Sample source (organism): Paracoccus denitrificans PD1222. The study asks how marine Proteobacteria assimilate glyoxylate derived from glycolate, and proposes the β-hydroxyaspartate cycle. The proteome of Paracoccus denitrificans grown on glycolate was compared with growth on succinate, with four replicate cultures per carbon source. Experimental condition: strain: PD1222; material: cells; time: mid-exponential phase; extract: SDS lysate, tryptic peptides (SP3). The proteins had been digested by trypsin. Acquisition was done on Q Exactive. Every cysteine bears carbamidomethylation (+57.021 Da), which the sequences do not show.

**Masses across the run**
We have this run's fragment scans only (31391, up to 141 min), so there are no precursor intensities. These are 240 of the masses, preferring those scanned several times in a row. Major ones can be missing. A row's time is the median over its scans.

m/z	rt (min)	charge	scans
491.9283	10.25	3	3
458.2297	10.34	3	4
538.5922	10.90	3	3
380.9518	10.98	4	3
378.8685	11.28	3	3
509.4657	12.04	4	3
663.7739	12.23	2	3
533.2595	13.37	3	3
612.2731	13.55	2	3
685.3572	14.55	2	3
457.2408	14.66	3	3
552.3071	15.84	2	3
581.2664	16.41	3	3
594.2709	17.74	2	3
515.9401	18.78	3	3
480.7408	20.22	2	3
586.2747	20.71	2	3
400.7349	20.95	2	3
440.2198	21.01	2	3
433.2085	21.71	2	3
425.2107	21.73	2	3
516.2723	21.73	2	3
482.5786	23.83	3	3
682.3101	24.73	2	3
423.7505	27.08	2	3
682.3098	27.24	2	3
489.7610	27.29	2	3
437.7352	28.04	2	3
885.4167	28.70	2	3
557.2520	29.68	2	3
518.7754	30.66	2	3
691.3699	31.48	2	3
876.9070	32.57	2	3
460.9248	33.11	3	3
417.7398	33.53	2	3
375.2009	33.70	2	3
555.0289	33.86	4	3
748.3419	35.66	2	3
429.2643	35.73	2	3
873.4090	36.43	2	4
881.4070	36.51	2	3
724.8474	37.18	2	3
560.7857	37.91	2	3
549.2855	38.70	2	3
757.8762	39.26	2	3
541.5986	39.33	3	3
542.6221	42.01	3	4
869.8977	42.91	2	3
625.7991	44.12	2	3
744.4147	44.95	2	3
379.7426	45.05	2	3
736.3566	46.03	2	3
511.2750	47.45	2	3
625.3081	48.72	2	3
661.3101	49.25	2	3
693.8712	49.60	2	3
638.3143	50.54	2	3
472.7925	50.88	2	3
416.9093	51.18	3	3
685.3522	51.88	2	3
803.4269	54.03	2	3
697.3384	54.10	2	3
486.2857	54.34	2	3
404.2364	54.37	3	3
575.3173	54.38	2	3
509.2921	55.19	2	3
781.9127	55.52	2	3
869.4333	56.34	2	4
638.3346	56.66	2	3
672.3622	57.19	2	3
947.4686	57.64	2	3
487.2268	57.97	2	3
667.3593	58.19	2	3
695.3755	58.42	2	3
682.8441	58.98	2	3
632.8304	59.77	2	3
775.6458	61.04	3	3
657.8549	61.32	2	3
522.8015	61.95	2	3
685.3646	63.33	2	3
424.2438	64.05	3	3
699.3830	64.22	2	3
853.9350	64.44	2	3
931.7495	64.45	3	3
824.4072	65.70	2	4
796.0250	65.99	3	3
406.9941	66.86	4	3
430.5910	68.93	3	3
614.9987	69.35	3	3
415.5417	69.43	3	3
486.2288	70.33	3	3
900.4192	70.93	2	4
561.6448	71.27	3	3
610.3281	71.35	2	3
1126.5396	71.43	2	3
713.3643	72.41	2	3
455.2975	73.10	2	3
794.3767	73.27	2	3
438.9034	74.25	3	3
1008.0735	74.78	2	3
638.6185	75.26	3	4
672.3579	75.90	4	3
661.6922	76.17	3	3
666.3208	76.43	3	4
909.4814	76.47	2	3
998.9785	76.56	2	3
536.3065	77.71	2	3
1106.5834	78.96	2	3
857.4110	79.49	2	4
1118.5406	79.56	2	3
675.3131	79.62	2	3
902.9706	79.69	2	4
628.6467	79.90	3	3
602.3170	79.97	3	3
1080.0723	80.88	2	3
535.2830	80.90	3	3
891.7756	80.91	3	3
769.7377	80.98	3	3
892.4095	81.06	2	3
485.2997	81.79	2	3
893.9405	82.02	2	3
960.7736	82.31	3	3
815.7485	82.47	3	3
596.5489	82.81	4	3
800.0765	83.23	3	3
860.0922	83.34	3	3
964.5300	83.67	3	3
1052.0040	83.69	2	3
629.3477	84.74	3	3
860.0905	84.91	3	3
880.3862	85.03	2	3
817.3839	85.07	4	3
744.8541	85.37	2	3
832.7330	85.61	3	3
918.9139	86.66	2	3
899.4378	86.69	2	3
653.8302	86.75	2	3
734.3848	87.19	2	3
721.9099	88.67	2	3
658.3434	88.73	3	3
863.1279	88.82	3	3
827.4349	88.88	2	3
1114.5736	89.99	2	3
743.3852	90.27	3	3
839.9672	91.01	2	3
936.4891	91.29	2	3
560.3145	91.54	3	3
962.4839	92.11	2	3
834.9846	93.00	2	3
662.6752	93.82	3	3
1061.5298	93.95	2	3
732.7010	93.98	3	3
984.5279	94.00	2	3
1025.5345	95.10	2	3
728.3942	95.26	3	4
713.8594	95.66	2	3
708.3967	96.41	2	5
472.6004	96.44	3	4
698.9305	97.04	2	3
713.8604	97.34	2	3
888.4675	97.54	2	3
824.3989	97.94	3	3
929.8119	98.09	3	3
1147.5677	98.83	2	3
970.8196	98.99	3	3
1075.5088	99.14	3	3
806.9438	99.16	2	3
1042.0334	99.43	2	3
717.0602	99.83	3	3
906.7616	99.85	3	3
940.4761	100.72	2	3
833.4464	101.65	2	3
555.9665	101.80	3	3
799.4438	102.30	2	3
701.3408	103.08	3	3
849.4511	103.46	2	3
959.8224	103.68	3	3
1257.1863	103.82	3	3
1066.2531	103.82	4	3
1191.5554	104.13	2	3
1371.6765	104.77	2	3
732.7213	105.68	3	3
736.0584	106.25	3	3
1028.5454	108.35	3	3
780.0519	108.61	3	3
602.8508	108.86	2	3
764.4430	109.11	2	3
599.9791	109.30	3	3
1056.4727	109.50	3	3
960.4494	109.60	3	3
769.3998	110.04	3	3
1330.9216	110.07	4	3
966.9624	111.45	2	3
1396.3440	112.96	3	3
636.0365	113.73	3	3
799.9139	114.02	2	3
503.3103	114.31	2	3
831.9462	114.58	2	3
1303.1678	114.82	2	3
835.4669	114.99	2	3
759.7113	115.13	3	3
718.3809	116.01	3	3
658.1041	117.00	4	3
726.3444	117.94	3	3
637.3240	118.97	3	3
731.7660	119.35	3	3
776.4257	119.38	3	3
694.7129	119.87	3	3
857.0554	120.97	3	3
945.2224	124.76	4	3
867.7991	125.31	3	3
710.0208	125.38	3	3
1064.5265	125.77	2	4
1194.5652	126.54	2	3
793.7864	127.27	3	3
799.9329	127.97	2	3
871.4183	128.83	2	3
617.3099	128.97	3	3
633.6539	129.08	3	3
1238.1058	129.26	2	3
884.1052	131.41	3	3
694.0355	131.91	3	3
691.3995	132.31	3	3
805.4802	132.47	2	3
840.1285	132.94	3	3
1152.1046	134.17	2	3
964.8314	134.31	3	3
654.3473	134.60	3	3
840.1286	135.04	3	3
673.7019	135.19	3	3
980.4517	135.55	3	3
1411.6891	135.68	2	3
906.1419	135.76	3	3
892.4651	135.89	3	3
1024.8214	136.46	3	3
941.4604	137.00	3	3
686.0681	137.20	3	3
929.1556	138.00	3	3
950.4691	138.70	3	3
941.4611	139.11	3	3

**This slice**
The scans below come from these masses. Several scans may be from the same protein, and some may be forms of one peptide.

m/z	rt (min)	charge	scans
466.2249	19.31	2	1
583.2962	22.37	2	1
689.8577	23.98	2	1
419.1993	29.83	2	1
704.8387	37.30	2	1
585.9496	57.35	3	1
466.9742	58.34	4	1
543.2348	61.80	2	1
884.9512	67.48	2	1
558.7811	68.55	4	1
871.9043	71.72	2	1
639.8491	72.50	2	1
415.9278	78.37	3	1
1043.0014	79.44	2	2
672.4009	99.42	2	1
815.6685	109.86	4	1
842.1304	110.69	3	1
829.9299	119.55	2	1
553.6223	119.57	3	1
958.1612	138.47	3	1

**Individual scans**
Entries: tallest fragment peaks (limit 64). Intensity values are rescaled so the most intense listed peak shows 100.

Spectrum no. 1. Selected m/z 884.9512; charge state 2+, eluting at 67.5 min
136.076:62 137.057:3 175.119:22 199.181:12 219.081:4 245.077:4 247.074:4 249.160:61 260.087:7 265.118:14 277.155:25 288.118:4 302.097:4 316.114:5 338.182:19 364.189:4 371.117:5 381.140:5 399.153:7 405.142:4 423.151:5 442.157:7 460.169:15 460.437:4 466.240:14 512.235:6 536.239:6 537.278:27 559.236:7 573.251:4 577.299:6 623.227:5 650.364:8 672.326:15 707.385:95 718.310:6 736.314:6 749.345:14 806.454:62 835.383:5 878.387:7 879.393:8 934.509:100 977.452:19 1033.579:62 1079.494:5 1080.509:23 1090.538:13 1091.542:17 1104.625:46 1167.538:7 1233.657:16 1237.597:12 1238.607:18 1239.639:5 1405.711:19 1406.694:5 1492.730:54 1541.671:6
Proposed peptide: LYSGDEAVQVGLAQYR
Reliability: near certain, 99%
Source protein: Enoyl-CoA hydratase/isomerase (Pden_2560, A1B553)
Interpreted peaks:
175.119: y(1)
338.182: y(2)
466.240: y(3)
537.278: y(4)
650.364: y(5)
707.385: y(6)
806.454: y(7)
934.509: y(8)
1033.579: y(9)
1104.625: y(10)
1233.657: y(11)
1405.711: y(13)
1492.730: y(14)
277.155: b(2)
364.189: b(3)
536.239: b(5)
736.314: b(7)
835.383: b(8)
718.310: b(7)-H2O
249.160: a(2)
245.077: int. DE
260.087: int. SGD
302.097: int. GDE
316.114: int. DEA
423.151: int. YSGD
136.076: Y immonium
Apparently also in the isolation window: EGTELFIVEGDSAGGSAK (2+, m/z 883.93): b(3) 288.118, y(9) 749.345, y(10) 878.387, y(11) 977.452, y(12) 1090.538

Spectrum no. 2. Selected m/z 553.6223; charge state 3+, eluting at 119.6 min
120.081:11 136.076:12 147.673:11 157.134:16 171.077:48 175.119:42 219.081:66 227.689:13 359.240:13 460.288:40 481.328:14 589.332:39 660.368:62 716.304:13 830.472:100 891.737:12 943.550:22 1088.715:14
Proposed peptide: DMGGAANVLGLAETLAR
Reliability: very likely, 90%
Source protein: Leucyl aminopeptidase (Pden_2707, A1B5J7)
Interpreted peaks:
175.119: y(1)
359.240: y(3)
460.288: y(4)
589.332: y(5)
660.368: y(6)
830.472: y(8)
943.550: y(9)
716.304: b(8)
219.081: a(2)

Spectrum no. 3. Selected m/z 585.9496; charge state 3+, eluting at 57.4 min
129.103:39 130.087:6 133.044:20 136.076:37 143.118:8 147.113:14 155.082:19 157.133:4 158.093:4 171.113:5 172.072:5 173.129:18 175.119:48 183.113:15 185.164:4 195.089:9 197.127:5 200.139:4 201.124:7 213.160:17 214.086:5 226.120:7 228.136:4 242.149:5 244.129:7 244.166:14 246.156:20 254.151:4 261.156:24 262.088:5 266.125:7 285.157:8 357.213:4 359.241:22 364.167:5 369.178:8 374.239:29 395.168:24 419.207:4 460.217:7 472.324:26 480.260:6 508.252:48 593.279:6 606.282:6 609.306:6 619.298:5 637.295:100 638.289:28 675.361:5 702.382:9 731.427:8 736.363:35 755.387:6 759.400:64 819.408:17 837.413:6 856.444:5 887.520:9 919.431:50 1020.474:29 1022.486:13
Proposed peptide: HGAEIEVTCGDDLLAR
Reliability: near certain, 99%
Source protein: Leucyl aminopeptidase (Pden_2707, A1B5J7)
Interpreted peaks:
175.119: y(1)
246.156: y(2)
359.241: y(3)
472.324: y(4)
702.382: y(6)
759.400: y(7)
919.431: y(8)
460.217: y(8)++
1020.474: y(9)
195.089: b(2)
266.125: b(3)
395.168: b(4)
508.252: b(5)
637.295: b(6)
736.363: b(7)
837.413: b(8)
419.207: b(8)++
158.093: y(1)-NH3
819.408: b(8)-H2O
480.260: a(5)
173.129: int. VT-CO
183.113: int. VT-H2O
201.124: int. VT
262.088: int. TC
133.044: C(cam) immonium

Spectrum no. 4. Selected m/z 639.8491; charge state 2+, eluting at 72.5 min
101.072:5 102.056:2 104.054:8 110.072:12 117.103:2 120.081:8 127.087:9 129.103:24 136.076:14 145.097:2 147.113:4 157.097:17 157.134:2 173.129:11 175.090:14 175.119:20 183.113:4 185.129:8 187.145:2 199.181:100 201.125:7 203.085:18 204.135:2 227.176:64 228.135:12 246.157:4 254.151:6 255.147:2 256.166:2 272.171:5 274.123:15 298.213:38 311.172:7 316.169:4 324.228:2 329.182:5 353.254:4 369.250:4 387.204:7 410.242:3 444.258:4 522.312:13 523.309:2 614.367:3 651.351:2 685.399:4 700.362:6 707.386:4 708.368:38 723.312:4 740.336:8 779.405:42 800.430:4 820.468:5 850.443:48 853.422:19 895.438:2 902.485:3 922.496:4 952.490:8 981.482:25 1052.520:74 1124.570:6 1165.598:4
Proposed peptide: LIAMAAGEYLAR
Reliability: near certain, 99%
Source protein: Leucyl aminopeptidase (Pden_2707, A1B5J7)
Interpreted peaks:
175.119: y(1)
246.157: y(2)
651.351: y(5)
708.368: y(6)
779.405: y(7)
850.443: y(8)
981.482: y(9)
1052.520: y(10)
1165.598: y(11)
227.176: b(2)
298.213: b(3)
199.181: a(2)
157.134: int. IA-CO
175.090: int. AM-CO
185.129: int. IA
203.085: int. AM
274.123: int. AMA
316.169: int. IAM
387.204: int. IAMA
102.056: E immonium
104.054: M immonium
136.076: Y immonium

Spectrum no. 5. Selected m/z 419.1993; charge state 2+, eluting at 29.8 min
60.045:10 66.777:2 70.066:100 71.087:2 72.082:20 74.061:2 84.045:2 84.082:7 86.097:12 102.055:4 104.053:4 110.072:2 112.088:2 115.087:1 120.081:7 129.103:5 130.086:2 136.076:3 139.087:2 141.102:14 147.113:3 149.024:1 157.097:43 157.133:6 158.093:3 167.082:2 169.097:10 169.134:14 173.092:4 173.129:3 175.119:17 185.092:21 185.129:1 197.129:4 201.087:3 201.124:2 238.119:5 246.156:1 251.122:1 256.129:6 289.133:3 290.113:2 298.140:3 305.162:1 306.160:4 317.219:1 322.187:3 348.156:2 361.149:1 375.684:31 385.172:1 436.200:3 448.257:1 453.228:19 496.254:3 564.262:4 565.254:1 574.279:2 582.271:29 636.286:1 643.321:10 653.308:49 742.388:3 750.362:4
Proposed peptide: SPAEFMR
Reliability: near certain, 99%
Source protein: Enoyl-CoA hydratase/isomerase (Pden_2560, A1B553)
Interpreted peaks:
175.119: y(1)
306.160: y(2)
453.228: y(3)
582.271: y(4)
653.308: y(5)
750.362: y(6)
375.684: y(6)++
185.092: b(2)
256.129: b(3)
385.172: b(4)
158.093: y(1)-NH3
289.133: y(2)-NH3
436.200: y(3)-NH3
564.262: y(4)-H2O
636.286: y(5)-NH3
167.082: b(2)-H2O
238.119: b(3)-H2O
60.045: a(1)
157.097: a(2)
141.102: int. PA-CO
169.097: int. PA
173.092: int. AE-CO
201.087: int. AE
298.140: int. PAE
348.156: int. AEF
70.066: P immonium
84.045: E-H2O immonium
102.055: E immonium
104.053: M immonium
112.088: R-NH3 immonium
120.081: F immonium

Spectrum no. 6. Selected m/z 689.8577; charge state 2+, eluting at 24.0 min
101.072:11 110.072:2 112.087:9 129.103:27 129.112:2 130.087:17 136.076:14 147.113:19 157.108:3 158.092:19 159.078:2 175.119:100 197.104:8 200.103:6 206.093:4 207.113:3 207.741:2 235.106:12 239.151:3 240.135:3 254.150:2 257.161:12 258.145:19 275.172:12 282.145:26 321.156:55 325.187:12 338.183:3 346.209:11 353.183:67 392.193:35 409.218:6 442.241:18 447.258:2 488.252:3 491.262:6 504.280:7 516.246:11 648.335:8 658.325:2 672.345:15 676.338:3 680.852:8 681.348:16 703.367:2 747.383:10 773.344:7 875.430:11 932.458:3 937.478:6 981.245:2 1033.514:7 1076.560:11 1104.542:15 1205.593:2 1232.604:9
Proposed peptide: GRLDSFAQGTAQK
Reliability: near certain, 99%
Source protein: Enoyl-CoA hydratase/isomerase (Pden_2560, A1B553)
Interpreted peaks:
147.113: y(1)
275.172: y(2)
346.209: y(3)
447.258: y(4)
504.280: y(5)
703.367: y(7)
937.478: y(9)
442.241: b(4)
676.338: b(6)
747.383: b(7)
875.430: b(8)
932.458: b(9)
1033.514: b(10)
1104.542: b(11)
1232.604: b(12)
129.103: y(1)-H2O
130.087: y(1)-NH3
257.161: y(2)-H2O
258.145: y(2)-NH3
197.104: b(2)-NH3
658.325: b(6)-H2O
680.852: precursor-H2O++
681.348: precursor-NH3++
101.072: Q immonium
112.087: R-NH3 immonium
129.112: R immonium

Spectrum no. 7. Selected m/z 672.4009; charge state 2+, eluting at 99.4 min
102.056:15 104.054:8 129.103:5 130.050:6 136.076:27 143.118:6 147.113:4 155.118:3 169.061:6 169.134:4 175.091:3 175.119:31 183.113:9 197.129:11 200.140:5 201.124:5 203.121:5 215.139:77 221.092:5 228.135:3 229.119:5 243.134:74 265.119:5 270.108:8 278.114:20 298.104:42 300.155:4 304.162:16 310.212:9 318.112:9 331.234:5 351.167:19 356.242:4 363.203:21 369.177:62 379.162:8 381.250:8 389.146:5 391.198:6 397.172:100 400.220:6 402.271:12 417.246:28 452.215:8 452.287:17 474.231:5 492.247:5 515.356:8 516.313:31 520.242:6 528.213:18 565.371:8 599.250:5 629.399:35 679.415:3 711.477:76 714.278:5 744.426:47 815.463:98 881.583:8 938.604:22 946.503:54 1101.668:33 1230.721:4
Proposed peptide: IEYGGIPVIAALK
Reliability: near certain, 99%
Source protein: Enoyl-CoA hydratase/isomerase (Pden_2560, A1B553)
Interpreted peaks:
147.113: y(1)
331.234: y(3)
402.271: y(4)
515.356: y(5)
711.477: y(7)
356.242: y(7)++
881.583: y(9)
938.604: y(10)
1101.668: y(11)
1230.721: y(12)
243.134: b(2)
520.242: b(5)
129.103: y(1)-H2O
215.139: a(2)
492.247: a(5)
228.135: int. GGI
278.114: int. YGG
310.212: int. IPV
381.250: int. PVIA
391.198: int. YGGI
452.287: int. PVIAA
565.371: int. PVIAAL
102.056: E immonium
136.076: Y immonium

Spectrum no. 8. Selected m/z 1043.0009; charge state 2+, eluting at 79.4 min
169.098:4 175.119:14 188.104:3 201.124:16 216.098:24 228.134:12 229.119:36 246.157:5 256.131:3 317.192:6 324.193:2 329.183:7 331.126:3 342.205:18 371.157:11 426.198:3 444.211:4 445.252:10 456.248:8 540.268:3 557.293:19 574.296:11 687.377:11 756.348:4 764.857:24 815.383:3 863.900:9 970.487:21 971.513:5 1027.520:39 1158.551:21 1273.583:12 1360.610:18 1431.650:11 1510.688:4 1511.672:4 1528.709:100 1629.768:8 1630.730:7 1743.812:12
Proposed peptide: DLINTPASDMGPGELEQAAR
Reliability: near certain, 99%
Source protein: Leucyl aminopeptidase (Pden_2707, A1B5J7)
Interpreted peaks:
175.119: y(1)
246.157: y(2)
317.192: y(3)
445.252: y(4)
574.296: y(5)
687.377: y(6)
970.487: y(9)
1027.520: y(10)
1158.551: y(11)
1273.583: y(12)
1360.610: y(13)
1431.650: y(14)
1528.709: y(15)
764.857: y(15)++
1629.768: y(16)
815.383: y(16)++
1743.812: y(17)
229.119: b(2)
342.205: b(3)
456.248: b(4)
557.293: b(5)
1510.688: y(15)-H2O
1511.672: y(15)-NH3
756.348: y(15)-NH3++
863.900: y(17)-NH3++
324.193: b(3)-H2O
540.268: b(5)-NH3
201.124: a(2)
169.098: int. PA
188.104: int. NT-CO
216.098: int. NT
228.134: int. IN
256.131: int. PAS
329.183: int. INT
371.157: int. PASD

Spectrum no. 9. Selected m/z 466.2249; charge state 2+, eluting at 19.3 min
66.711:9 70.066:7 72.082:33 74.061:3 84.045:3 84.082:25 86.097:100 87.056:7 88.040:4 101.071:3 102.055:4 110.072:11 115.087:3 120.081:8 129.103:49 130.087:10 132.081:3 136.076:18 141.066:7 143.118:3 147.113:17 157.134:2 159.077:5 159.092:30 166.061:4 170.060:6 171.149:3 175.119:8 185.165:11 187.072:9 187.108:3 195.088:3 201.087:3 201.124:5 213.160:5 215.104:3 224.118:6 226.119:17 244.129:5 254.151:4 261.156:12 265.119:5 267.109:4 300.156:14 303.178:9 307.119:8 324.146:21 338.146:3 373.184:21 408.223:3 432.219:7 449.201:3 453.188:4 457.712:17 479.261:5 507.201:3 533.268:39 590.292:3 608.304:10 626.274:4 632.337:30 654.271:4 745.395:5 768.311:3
Proposed peptide: WHEAFNK
Reliability: near certain, 99%
Source protein: Enoyl-CoA hydratase/isomerase (Pden_2560, A1B553)
Interpreted peaks:
147.113: y(1)
261.156: y(2)
408.223: y(3)
479.261: y(4)
608.304: y(5)
373.184: y(6)++
324.146: b(2)
453.188: b(3)
129.103: y(1)-H2O
130.087: y(1)-NH3
244.129: y(2)-NH3
590.292: y(5)-H2O
768.311: b(6)-NH3
457.712: precursor-NH3++
338.146: int. HEA
84.045: E-H2O immonium
84.082: K-NH3 immonium
87.056: N immonium
102.055: E immonium
110.072: H immonium
120.081: F immonium
159.092: W immonium
Apparently also in the isolation window: ADIVTEGAR (2+, m/z 466.25): y(1) 175.119, b(2) 187.072, b(3) 300.156, y(3) 303.178, y(4) 432.219, y(5) 533.268, y(6) 632.337

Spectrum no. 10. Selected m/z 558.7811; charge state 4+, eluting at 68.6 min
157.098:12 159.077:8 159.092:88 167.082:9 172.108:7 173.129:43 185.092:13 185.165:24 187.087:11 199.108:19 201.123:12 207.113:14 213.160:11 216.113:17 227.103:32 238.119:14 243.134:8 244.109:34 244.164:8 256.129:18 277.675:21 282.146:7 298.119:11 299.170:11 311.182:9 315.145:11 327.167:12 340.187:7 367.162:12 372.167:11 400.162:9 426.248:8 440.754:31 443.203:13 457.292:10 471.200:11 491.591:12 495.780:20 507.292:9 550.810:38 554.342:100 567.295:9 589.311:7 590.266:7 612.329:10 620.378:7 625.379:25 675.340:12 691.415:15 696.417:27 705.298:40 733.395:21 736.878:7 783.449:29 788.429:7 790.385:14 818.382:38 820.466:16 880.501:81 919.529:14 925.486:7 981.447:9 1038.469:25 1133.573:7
Proposed peptide: AYAHFDIYGWQPSAAPGRPK
Reliability: near certain, 99%
Source protein: Leucyl aminopeptidase (Pden_2707, A1B5J7)
Interpreted peaks:
244.164: y(2)
457.292: y(4)
554.342: y(5)
277.675: y(5)++
625.379: y(6)
696.417: y(7)
783.449: y(8)
880.501: y(9)
440.754: y(9)++
443.203: b(4)
705.298: b(6)
818.382: b(7)
981.447: b(8)
1038.469: b(9)
495.780: y(10)-H2O++
589.311: y(11)-NH3++
207.113: a(2)
790.385: a(7)
157.098: int. PS-CO
159.077: int. SA
167.082: int. PS-H2O
185.092: int. PS
216.113: int. GW-CO
238.119: int. PSA-H2O
244.109: int. GW
256.129: int. PSA
311.182: int. PGR
315.145: int. WQ
327.167: int. PSAA
372.167: int. YAH
400.162: int. HFD
471.200: int. AHFD
159.092: W immonium

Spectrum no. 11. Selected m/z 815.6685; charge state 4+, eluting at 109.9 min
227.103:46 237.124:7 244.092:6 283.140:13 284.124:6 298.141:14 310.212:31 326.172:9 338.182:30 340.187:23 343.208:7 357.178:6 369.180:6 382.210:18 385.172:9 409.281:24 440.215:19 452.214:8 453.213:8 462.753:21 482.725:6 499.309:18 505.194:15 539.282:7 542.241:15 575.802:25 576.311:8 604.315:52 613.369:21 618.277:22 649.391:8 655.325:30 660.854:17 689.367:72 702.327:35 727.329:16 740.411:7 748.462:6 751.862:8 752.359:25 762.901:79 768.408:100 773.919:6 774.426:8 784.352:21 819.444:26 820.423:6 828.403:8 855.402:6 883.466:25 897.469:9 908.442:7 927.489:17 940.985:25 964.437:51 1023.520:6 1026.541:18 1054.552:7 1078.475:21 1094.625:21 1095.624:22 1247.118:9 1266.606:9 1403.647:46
Proposed peptide: PGQVCLLPSAEGGLDGALFGIGPEPAAADRPAR
Reliability: near certain, 99%
Source protein: Leucyl aminopeptidase (Pden_2707, A1B5J7)
Interpreted peaks:
343.208: y(3)
499.309: y(4)
462.753: y(9)++
575.802: y(11)++
604.315: y(12)++
660.854: y(13)++
689.367: y(14)++
762.901: y(15)++
819.444: y(16)++
883.466: y(18)++
940.985: y(19)++
1054.552: y(22)++
283.140: b(3)
382.210: b(4)
542.241: b(5)
655.325: b(6)
768.408: b(7)
1023.520: b(10)
1266.606: b(13)
740.411: a(7)
227.103: int. PE
244.092: int. EGG
284.124: int. GPE
298.141: int. EPA
357.178: int. EGGL
369.180: int. EPAA
385.172: int. PSAE

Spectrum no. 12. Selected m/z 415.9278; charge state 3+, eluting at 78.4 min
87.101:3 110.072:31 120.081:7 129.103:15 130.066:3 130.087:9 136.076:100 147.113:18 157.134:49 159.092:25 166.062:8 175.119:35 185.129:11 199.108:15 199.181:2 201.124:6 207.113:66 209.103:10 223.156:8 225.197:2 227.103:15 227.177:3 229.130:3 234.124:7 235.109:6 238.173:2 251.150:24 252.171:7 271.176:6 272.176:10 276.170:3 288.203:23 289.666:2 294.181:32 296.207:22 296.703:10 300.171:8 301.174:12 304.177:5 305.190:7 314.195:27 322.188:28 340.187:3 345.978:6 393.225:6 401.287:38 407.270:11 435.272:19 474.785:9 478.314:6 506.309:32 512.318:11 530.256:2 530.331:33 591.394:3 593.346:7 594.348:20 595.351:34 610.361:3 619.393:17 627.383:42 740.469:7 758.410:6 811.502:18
Proposed peptide: AILHALPEILR
Reliability: near certain, 99%
Source protein: Leucyl aminopeptidase (Pden_2707, A1B5J7)
Interpreted peaks:
175.119: y(1)
288.203: y(2)
401.287: y(3)
530.331: y(4)
627.383: y(5)
314.195: y(5)++
740.469: y(6)
811.502: y(7)
474.785: y(8)++
185.129: b(2)
435.272: b(4)
506.309: b(5)
619.393: b(6)
271.176: y(2)-NH3
512.318: y(4)-H2O
610.361: y(5)-NH3
305.190: y(5)-H2O++
157.134: a(2)
478.314: a(5)
591.394: a(6)
199.108: int. PE-CO
199.181: int. IL-CO
209.103: int. HA
223.156: int. LH-CO
227.103: int. PE
227.177: int. IL
251.150: int. LH
322.188: int. LHA
340.187: int. LPE
110.072: H immonium

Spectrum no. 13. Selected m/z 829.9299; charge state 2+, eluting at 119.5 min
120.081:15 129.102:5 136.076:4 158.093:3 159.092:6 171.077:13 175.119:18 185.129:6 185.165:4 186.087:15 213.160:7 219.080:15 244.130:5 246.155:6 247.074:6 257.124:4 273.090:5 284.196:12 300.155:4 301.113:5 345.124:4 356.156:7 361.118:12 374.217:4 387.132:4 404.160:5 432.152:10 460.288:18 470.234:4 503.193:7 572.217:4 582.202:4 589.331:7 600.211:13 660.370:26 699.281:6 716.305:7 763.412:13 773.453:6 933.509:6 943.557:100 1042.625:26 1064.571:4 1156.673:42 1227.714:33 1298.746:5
The same neutral mass as scan 2, in a different charge state and at about the same time. Shared peaks include that scan's b(8), y(1), y(4), y(5), y(6) and y(9).
Proposed peptide: DMGGAANVLGLAETLAR
Reliability: near certain, 99%
Source protein: Leucyl aminopeptidase (Pden_2707, A1B5J7)
Interpreted peaks:
175.119: y(1)
246.155: y(2)
460.288: y(4)
589.331: y(5)
660.370: y(6)
773.453: y(7)
943.557: y(9)
1042.625: y(10)
1156.673: y(11)
1227.714: y(12)
1298.746: y(13)
247.074: b(2)
361.118: b(4)
432.152: b(5)
503.193: b(6)
716.305: b(8)
158.093: y(1)-NH3
763.412: y(16)-H2O++
600.211: b(7)-NH3
699.281: b(8)-NH3
219.080: a(2)
404.160: a(5)
185.129: int. LA
185.165: int. VL-CO
186.087: int. AN
213.160: int. VL
257.124: int. AAN
284.196: int. LGL

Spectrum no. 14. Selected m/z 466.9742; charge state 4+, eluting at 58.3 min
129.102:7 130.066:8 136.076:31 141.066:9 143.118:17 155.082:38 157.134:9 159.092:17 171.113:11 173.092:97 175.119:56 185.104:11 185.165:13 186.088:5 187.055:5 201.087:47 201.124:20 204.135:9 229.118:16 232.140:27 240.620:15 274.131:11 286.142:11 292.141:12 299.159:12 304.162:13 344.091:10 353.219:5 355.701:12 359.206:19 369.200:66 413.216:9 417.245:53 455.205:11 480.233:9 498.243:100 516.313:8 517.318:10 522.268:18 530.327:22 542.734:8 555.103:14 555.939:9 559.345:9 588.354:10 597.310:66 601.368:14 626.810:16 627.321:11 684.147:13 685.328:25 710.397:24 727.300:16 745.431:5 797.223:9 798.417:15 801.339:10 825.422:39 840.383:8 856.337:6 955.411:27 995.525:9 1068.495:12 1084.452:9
Proposed peptide: AEGPHFCAGLDLVEHGR
Reliability: near certain, 99%
Source protein: Enoyl-CoA hydratase/isomerase (Pden_2560, A1B553)
Interpreted peaks:
175.119: y(1)
232.140: y(2)
369.200: y(3)
185.104: y(3)++
498.243: y(4)
597.310: y(5)
299.159: y(5)++
710.397: y(6)
355.701: y(6)++
825.422: y(7)
413.216: y(7)++
995.525: y(9)
201.087: b(2)
480.233: y(4)-H2O
240.620: y(4)-H2O++
173.092: a(2)
143.118: int. GL-CO
155.082: int. GP
171.113: int. GL
201.124: int. LD-CO
229.118: int. LD
286.142: int. GLD
292.141: int. GPH

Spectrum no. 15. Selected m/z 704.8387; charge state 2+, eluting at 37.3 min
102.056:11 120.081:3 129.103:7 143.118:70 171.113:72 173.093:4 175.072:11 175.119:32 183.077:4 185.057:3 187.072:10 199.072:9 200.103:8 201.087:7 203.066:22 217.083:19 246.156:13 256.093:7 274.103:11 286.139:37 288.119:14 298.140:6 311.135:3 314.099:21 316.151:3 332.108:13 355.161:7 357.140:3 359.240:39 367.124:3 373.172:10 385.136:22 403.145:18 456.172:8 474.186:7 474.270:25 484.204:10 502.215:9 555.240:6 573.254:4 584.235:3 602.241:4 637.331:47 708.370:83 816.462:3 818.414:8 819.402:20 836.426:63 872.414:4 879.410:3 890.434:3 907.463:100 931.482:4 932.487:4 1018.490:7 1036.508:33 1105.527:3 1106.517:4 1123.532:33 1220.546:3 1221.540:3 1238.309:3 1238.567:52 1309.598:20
Proposed peptide: VADSEAQAYDLAR
Reliability: near certain, 99%
Source protein: Enoyl-CoA hydratase/isomerase (Pden_2560, A1B553)
Interpreted peaks:
175.119: y(1)
246.156: y(2)
359.240: y(3)
474.270: y(4)
637.331: y(5)
708.370: y(6)
836.426: y(7)
907.463: y(8)
1036.508: y(9)
1123.532: y(10)
1238.567: y(11)
1309.598: y(12)
171.113: b(2)
286.139: b(3)
373.172: b(4)
502.215: b(5)
573.254: b(6)
818.414: y(7)-H2O
819.402: y(7)-NH3
890.434: y(8)-NH3
1018.490: y(9)-H2O
1105.527: y(10)-H2O
1106.517: y(10)-NH3
1220.546: y(11)-H2O
1221.540: y(11)-NH3
355.161: b(4)-H2O
484.204: b(5)-H2O
555.240: b(6)-H2O
143.118: a(2)
173.093: int. EA-CO
175.072: int. DS-CO
183.077: int. EA-H2O
185.057: int. DS-H2O
187.072: int. AD
199.072: int. SE-H2O
200.103: int. AQ
201.087: int. EA
203.066: int. DS
217.083: int. SE
256.093: int. ADS-H2O
274.103: int. ADS
288.119: int. SEA
314.099: int. DSE-H2O
332.108: int. DSE
403.145: int. ADSE
102.056: E immonium

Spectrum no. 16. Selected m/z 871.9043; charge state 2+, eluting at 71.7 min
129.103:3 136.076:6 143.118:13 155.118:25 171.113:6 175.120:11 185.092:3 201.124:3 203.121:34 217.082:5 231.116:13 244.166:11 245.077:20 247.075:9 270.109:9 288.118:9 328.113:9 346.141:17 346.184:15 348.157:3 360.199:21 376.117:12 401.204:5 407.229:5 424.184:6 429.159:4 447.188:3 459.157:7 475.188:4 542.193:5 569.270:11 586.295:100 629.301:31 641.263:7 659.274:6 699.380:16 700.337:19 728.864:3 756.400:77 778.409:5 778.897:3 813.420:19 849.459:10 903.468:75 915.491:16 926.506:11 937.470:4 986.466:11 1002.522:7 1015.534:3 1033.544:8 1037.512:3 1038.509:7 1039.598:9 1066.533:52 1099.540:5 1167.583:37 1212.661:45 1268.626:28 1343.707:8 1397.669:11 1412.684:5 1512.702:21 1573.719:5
Proposed peptide: VMDETTYFGLPEGQR
Reliability: near certain, 99%
Source protein: Enoyl-CoA hydratase/isomerase (Pden_2560, A1B553)
Interpreted peaks:
175.120: y(1)
360.199: y(3)
586.295: y(5)
699.380: y(6)
756.400: y(7)
903.468: y(8)
1066.533: y(9)
1167.583: y(10)
1268.626: y(11)
1397.669: y(12)
1512.702: y(13)
231.116: b(2)
346.141: b(3)
475.188: b(4)
569.270: y(5)-NH3
659.274: b(6)-H2O
203.121: a(2)
447.188: a(4)
143.118: int. GL-CO
171.113: int. GL
217.082: int. DE-CO
245.077: int. DE
247.075: int. MD
376.117: int. MDE
136.076: Y immonium

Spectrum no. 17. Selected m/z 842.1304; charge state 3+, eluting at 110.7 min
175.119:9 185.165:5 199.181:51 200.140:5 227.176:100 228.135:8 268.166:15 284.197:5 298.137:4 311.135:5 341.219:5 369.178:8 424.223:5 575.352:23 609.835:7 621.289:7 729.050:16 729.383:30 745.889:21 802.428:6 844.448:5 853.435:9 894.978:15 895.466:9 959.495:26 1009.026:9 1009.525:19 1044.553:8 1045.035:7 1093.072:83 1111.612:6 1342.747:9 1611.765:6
Proposed peptide: ILIPAVENAISANAFRPGDVLTSR
Reliability: near certain, 99%
Source protein: Leucyl aminopeptidase (Pden_2707, A1B5J7)
Interpreted peaks:
175.119: y(1)
575.352: y(5)
844.448: y(8)
609.835: y(11)++
745.889: y(14)++
802.428: y(15)++
894.978: y(17)++
959.495: y(18)++
1009.026: y(19)++
1044.553: y(20)++
1093.072: y(21)++
729.050: y(21)+++
227.176: b(2)
729.383: y(7)-H2O
199.181: a(2)
268.166: int. PAV
369.178: int. PGDV
1009.525: y(19)++ M+1

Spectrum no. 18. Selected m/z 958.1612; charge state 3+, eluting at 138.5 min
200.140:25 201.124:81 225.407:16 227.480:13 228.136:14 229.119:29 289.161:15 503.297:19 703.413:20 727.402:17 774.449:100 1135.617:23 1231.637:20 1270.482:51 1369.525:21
Proposed peptide: DISQLNLTHLLFDMDGDGIATVTLNR
Reliability: very likely, 90%
Source protein: Enoyl-CoA hydratase/isomerase (Pden_2560, A1B553)
Interpreted peaks:
289.161: y(2)
503.297: y(4)
703.413: y(6)
774.449: y(7)
1231.637: y(12)
229.119: b(2)
1135.617: b(10)
201.124: a(2)
200.140: int. LN-CO
228.136: int. LN

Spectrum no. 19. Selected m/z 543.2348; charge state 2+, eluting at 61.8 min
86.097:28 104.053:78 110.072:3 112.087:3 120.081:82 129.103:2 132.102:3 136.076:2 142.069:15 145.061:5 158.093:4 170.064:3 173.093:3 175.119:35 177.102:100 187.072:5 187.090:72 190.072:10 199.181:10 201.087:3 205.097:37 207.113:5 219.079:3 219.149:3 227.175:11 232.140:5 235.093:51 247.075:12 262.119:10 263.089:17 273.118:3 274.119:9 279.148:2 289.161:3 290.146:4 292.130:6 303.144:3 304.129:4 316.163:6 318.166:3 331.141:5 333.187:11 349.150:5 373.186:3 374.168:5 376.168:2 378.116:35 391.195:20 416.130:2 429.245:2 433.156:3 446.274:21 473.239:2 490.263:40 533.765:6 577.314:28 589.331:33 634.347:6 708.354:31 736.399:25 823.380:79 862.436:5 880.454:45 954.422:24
Proposed peptide: MMDMMLTGR
Reliability: near certain, 99%
Source protein: Enoyl-CoA hydratase/isomerase (Pden_2560, A1B553)
Interpreted peaks:
175.119: y(1)
232.140: y(2)
333.187: y(3)
446.274: y(4)
577.314: y(5)
289.161: y(5)++
708.354: y(6)
823.380: y(7)
954.422: y(8)
263.089: b(2)
378.116: b(3)
158.093: y(1)-NH3
316.163: y(3)-NH3
429.245: y(4)-NH3
235.093: a(2)
219.079: int. MD-CO
247.075: int. MD
86.097: L/I immonium
104.053: M immonium
112.087: R-NH3 immonium
Apparently also in the isolation window: GFGSFVVTDR (2+, m/z 542.78): b(2) 205.097, b(3) 262.119, y(2) 290.146, b(4) 349.150, y(3) 391.195, y(4) 490.263, y(5) 589.331, y(6) 736.399, y(8) 880.454

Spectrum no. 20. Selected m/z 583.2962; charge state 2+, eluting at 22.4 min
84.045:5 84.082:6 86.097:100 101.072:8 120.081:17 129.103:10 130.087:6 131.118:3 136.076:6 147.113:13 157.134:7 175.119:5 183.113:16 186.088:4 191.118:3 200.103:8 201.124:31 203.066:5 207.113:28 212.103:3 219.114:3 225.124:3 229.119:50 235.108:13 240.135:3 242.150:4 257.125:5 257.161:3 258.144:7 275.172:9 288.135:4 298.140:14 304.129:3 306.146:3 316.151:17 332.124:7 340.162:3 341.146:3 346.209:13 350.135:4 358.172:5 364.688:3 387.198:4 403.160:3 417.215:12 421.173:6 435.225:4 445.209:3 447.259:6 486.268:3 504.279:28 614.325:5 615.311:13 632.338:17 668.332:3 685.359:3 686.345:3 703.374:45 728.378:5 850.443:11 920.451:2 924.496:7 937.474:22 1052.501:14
Compared with scan 6, this peptide measures about 213.12 Da lighter. Recurring here: that scan's y(1), y(2), y(3), y(4), y(5), y(7) and y(9). Shifted by that mass: scan 6's b(4) to 229.119 (b(2) here).
Proposed peptide: LDSFAQGTAQK
Reliability: near certain, 99%
Source protein: Enoyl-CoA hydratase/isomerase (Pden_2560, A1B553)
Interpreted peaks:
147.113: y(1)
275.172: y(2)
346.209: y(3)
447.259: y(4)
504.279: y(5)
632.338: y(6)
703.374: y(7)
850.443: y(8)
937.474: y(9)
1052.501: y(10)
229.119: b(2)
316.151: b(3)
129.103: y(1)-H2O
130.087: y(1)-NH3
257.161: y(2)-H2O
258.144: y(2)-NH3
486.268: y(5)-H2O
614.325: y(6)-H2O
615.311: y(6)-NH3
685.359: y(7)-H2O
686.345: y(7)-NH3
417.215: y(8)-NH3++
920.451: y(9)-NH3
298.140: b(3)-H2O
445.209: b(4)-H2O
201.124: a(2)
186.088: int. QG
191.118: int. FA-CO
200.103: int. AQ
203.066: int. DS
207.113: int. SF-CO
219.114: int. FA
235.108: int. SF
257.125: int. AQG
288.135: int. SFA-H2O
306.146: int. SFA
332.124: int. DSF-H2O
350.135: int. DSF
358.172: int. AQGT
421.173: int. DSFA
84.045: Q-NH3 immonium
84.082: K-NH3 immonium
86.097: L/I immonium
101.072: Q immonium
120.081: F immonium

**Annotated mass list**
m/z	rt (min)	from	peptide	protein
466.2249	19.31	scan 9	WHEAFNK	Enoyl-CoA hydratase/isomerase (A1B553)
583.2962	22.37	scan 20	LDSFAQGTAQK	Enoyl-CoA hydratase/isomerase (A1B553)
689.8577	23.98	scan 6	GRLDSFAQGTAQK	Enoyl-CoA hydratase/isomerase (A1B553)
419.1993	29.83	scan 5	SPAEFMR	Enoyl-CoA hydratase/isomerase (A1B553)
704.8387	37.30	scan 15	VADSEAQAYDLAR	Enoyl-CoA hydratase/isomerase (A1B553)
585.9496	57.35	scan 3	HGAEIEVTCGDDLLAR	Leucyl aminopeptidase (A1B5J7)
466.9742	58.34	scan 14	AEGPHFCAGLDLVEHGR	Enoyl-CoA hydratase/isomerase (A1B553)
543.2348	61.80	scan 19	MMDMMLTGR	Enoyl-CoA hydratase/isomerase (A1B553)
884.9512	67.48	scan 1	LYSGDEAVQVGLAQYR	Enoyl-CoA hydratase/isomerase (A1B553)
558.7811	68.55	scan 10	AYAHFDIYGWQPSAAPGRPK	Leucyl aminopeptidase (A1B5J7)
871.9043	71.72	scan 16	VMDETTYFGLPEGQR	Enoyl-CoA hydratase/isomerase (A1B553)
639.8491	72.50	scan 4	LIAMAAGEYLAR	Leucyl aminopeptidase (A1B5J7)
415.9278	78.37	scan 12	AILHALPEILR	Leucyl aminopeptidase (A1B5J7)
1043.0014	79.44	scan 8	DLINTPASDMGPGELEQAAR	Leucyl aminopeptidase (A1B5J7)
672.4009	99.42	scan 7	IEYGGIPVIAALK	Enoyl-CoA hydratase/isomerase (A1B553)
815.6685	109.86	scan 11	PGQVCLLPSAEGGLDGALFGIGPEPAAADRPAR	Leucyl aminopeptidase (A1B5J7)
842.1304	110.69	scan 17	ILIPAVENAISANAFRPGDVLTSR	Leucyl aminopeptidase (A1B5J7)
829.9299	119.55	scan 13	DMGGAANVLGLAETLAR	Leucyl aminopeptidase (A1B5J7)
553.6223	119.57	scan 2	DMGGAANVLGLAETLAR	Leucyl aminopeptidase (A1B5J7)
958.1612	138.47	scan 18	DISQLNLTHLLFDMDGDGIATVTLNR	Enoyl-CoA hydratase/isomerase (A1B553)

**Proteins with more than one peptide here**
- Scans 1, 5, 6, 7, 9, 14, 15, 16, 18, 19 and 20: 11 peptides of Enoyl-CoA hydratase/isomerase (Pden_2560, A1B553). These scans cover residues 3-28, 62-78, 82-88, 93-112, 130-144, 165-202 and 249-261 of its 268 residues.
- Scans 2, 3, 4, 8, 10, 11, 12, 13 and 17: 8 peptides of Leucyl aminopeptidase (Pden_2707, A1B5J7). These scans cover residues 48-80, 146-177, 183-198, 256-272, 283-306, 429-448 and 457-467 of its 467 residues.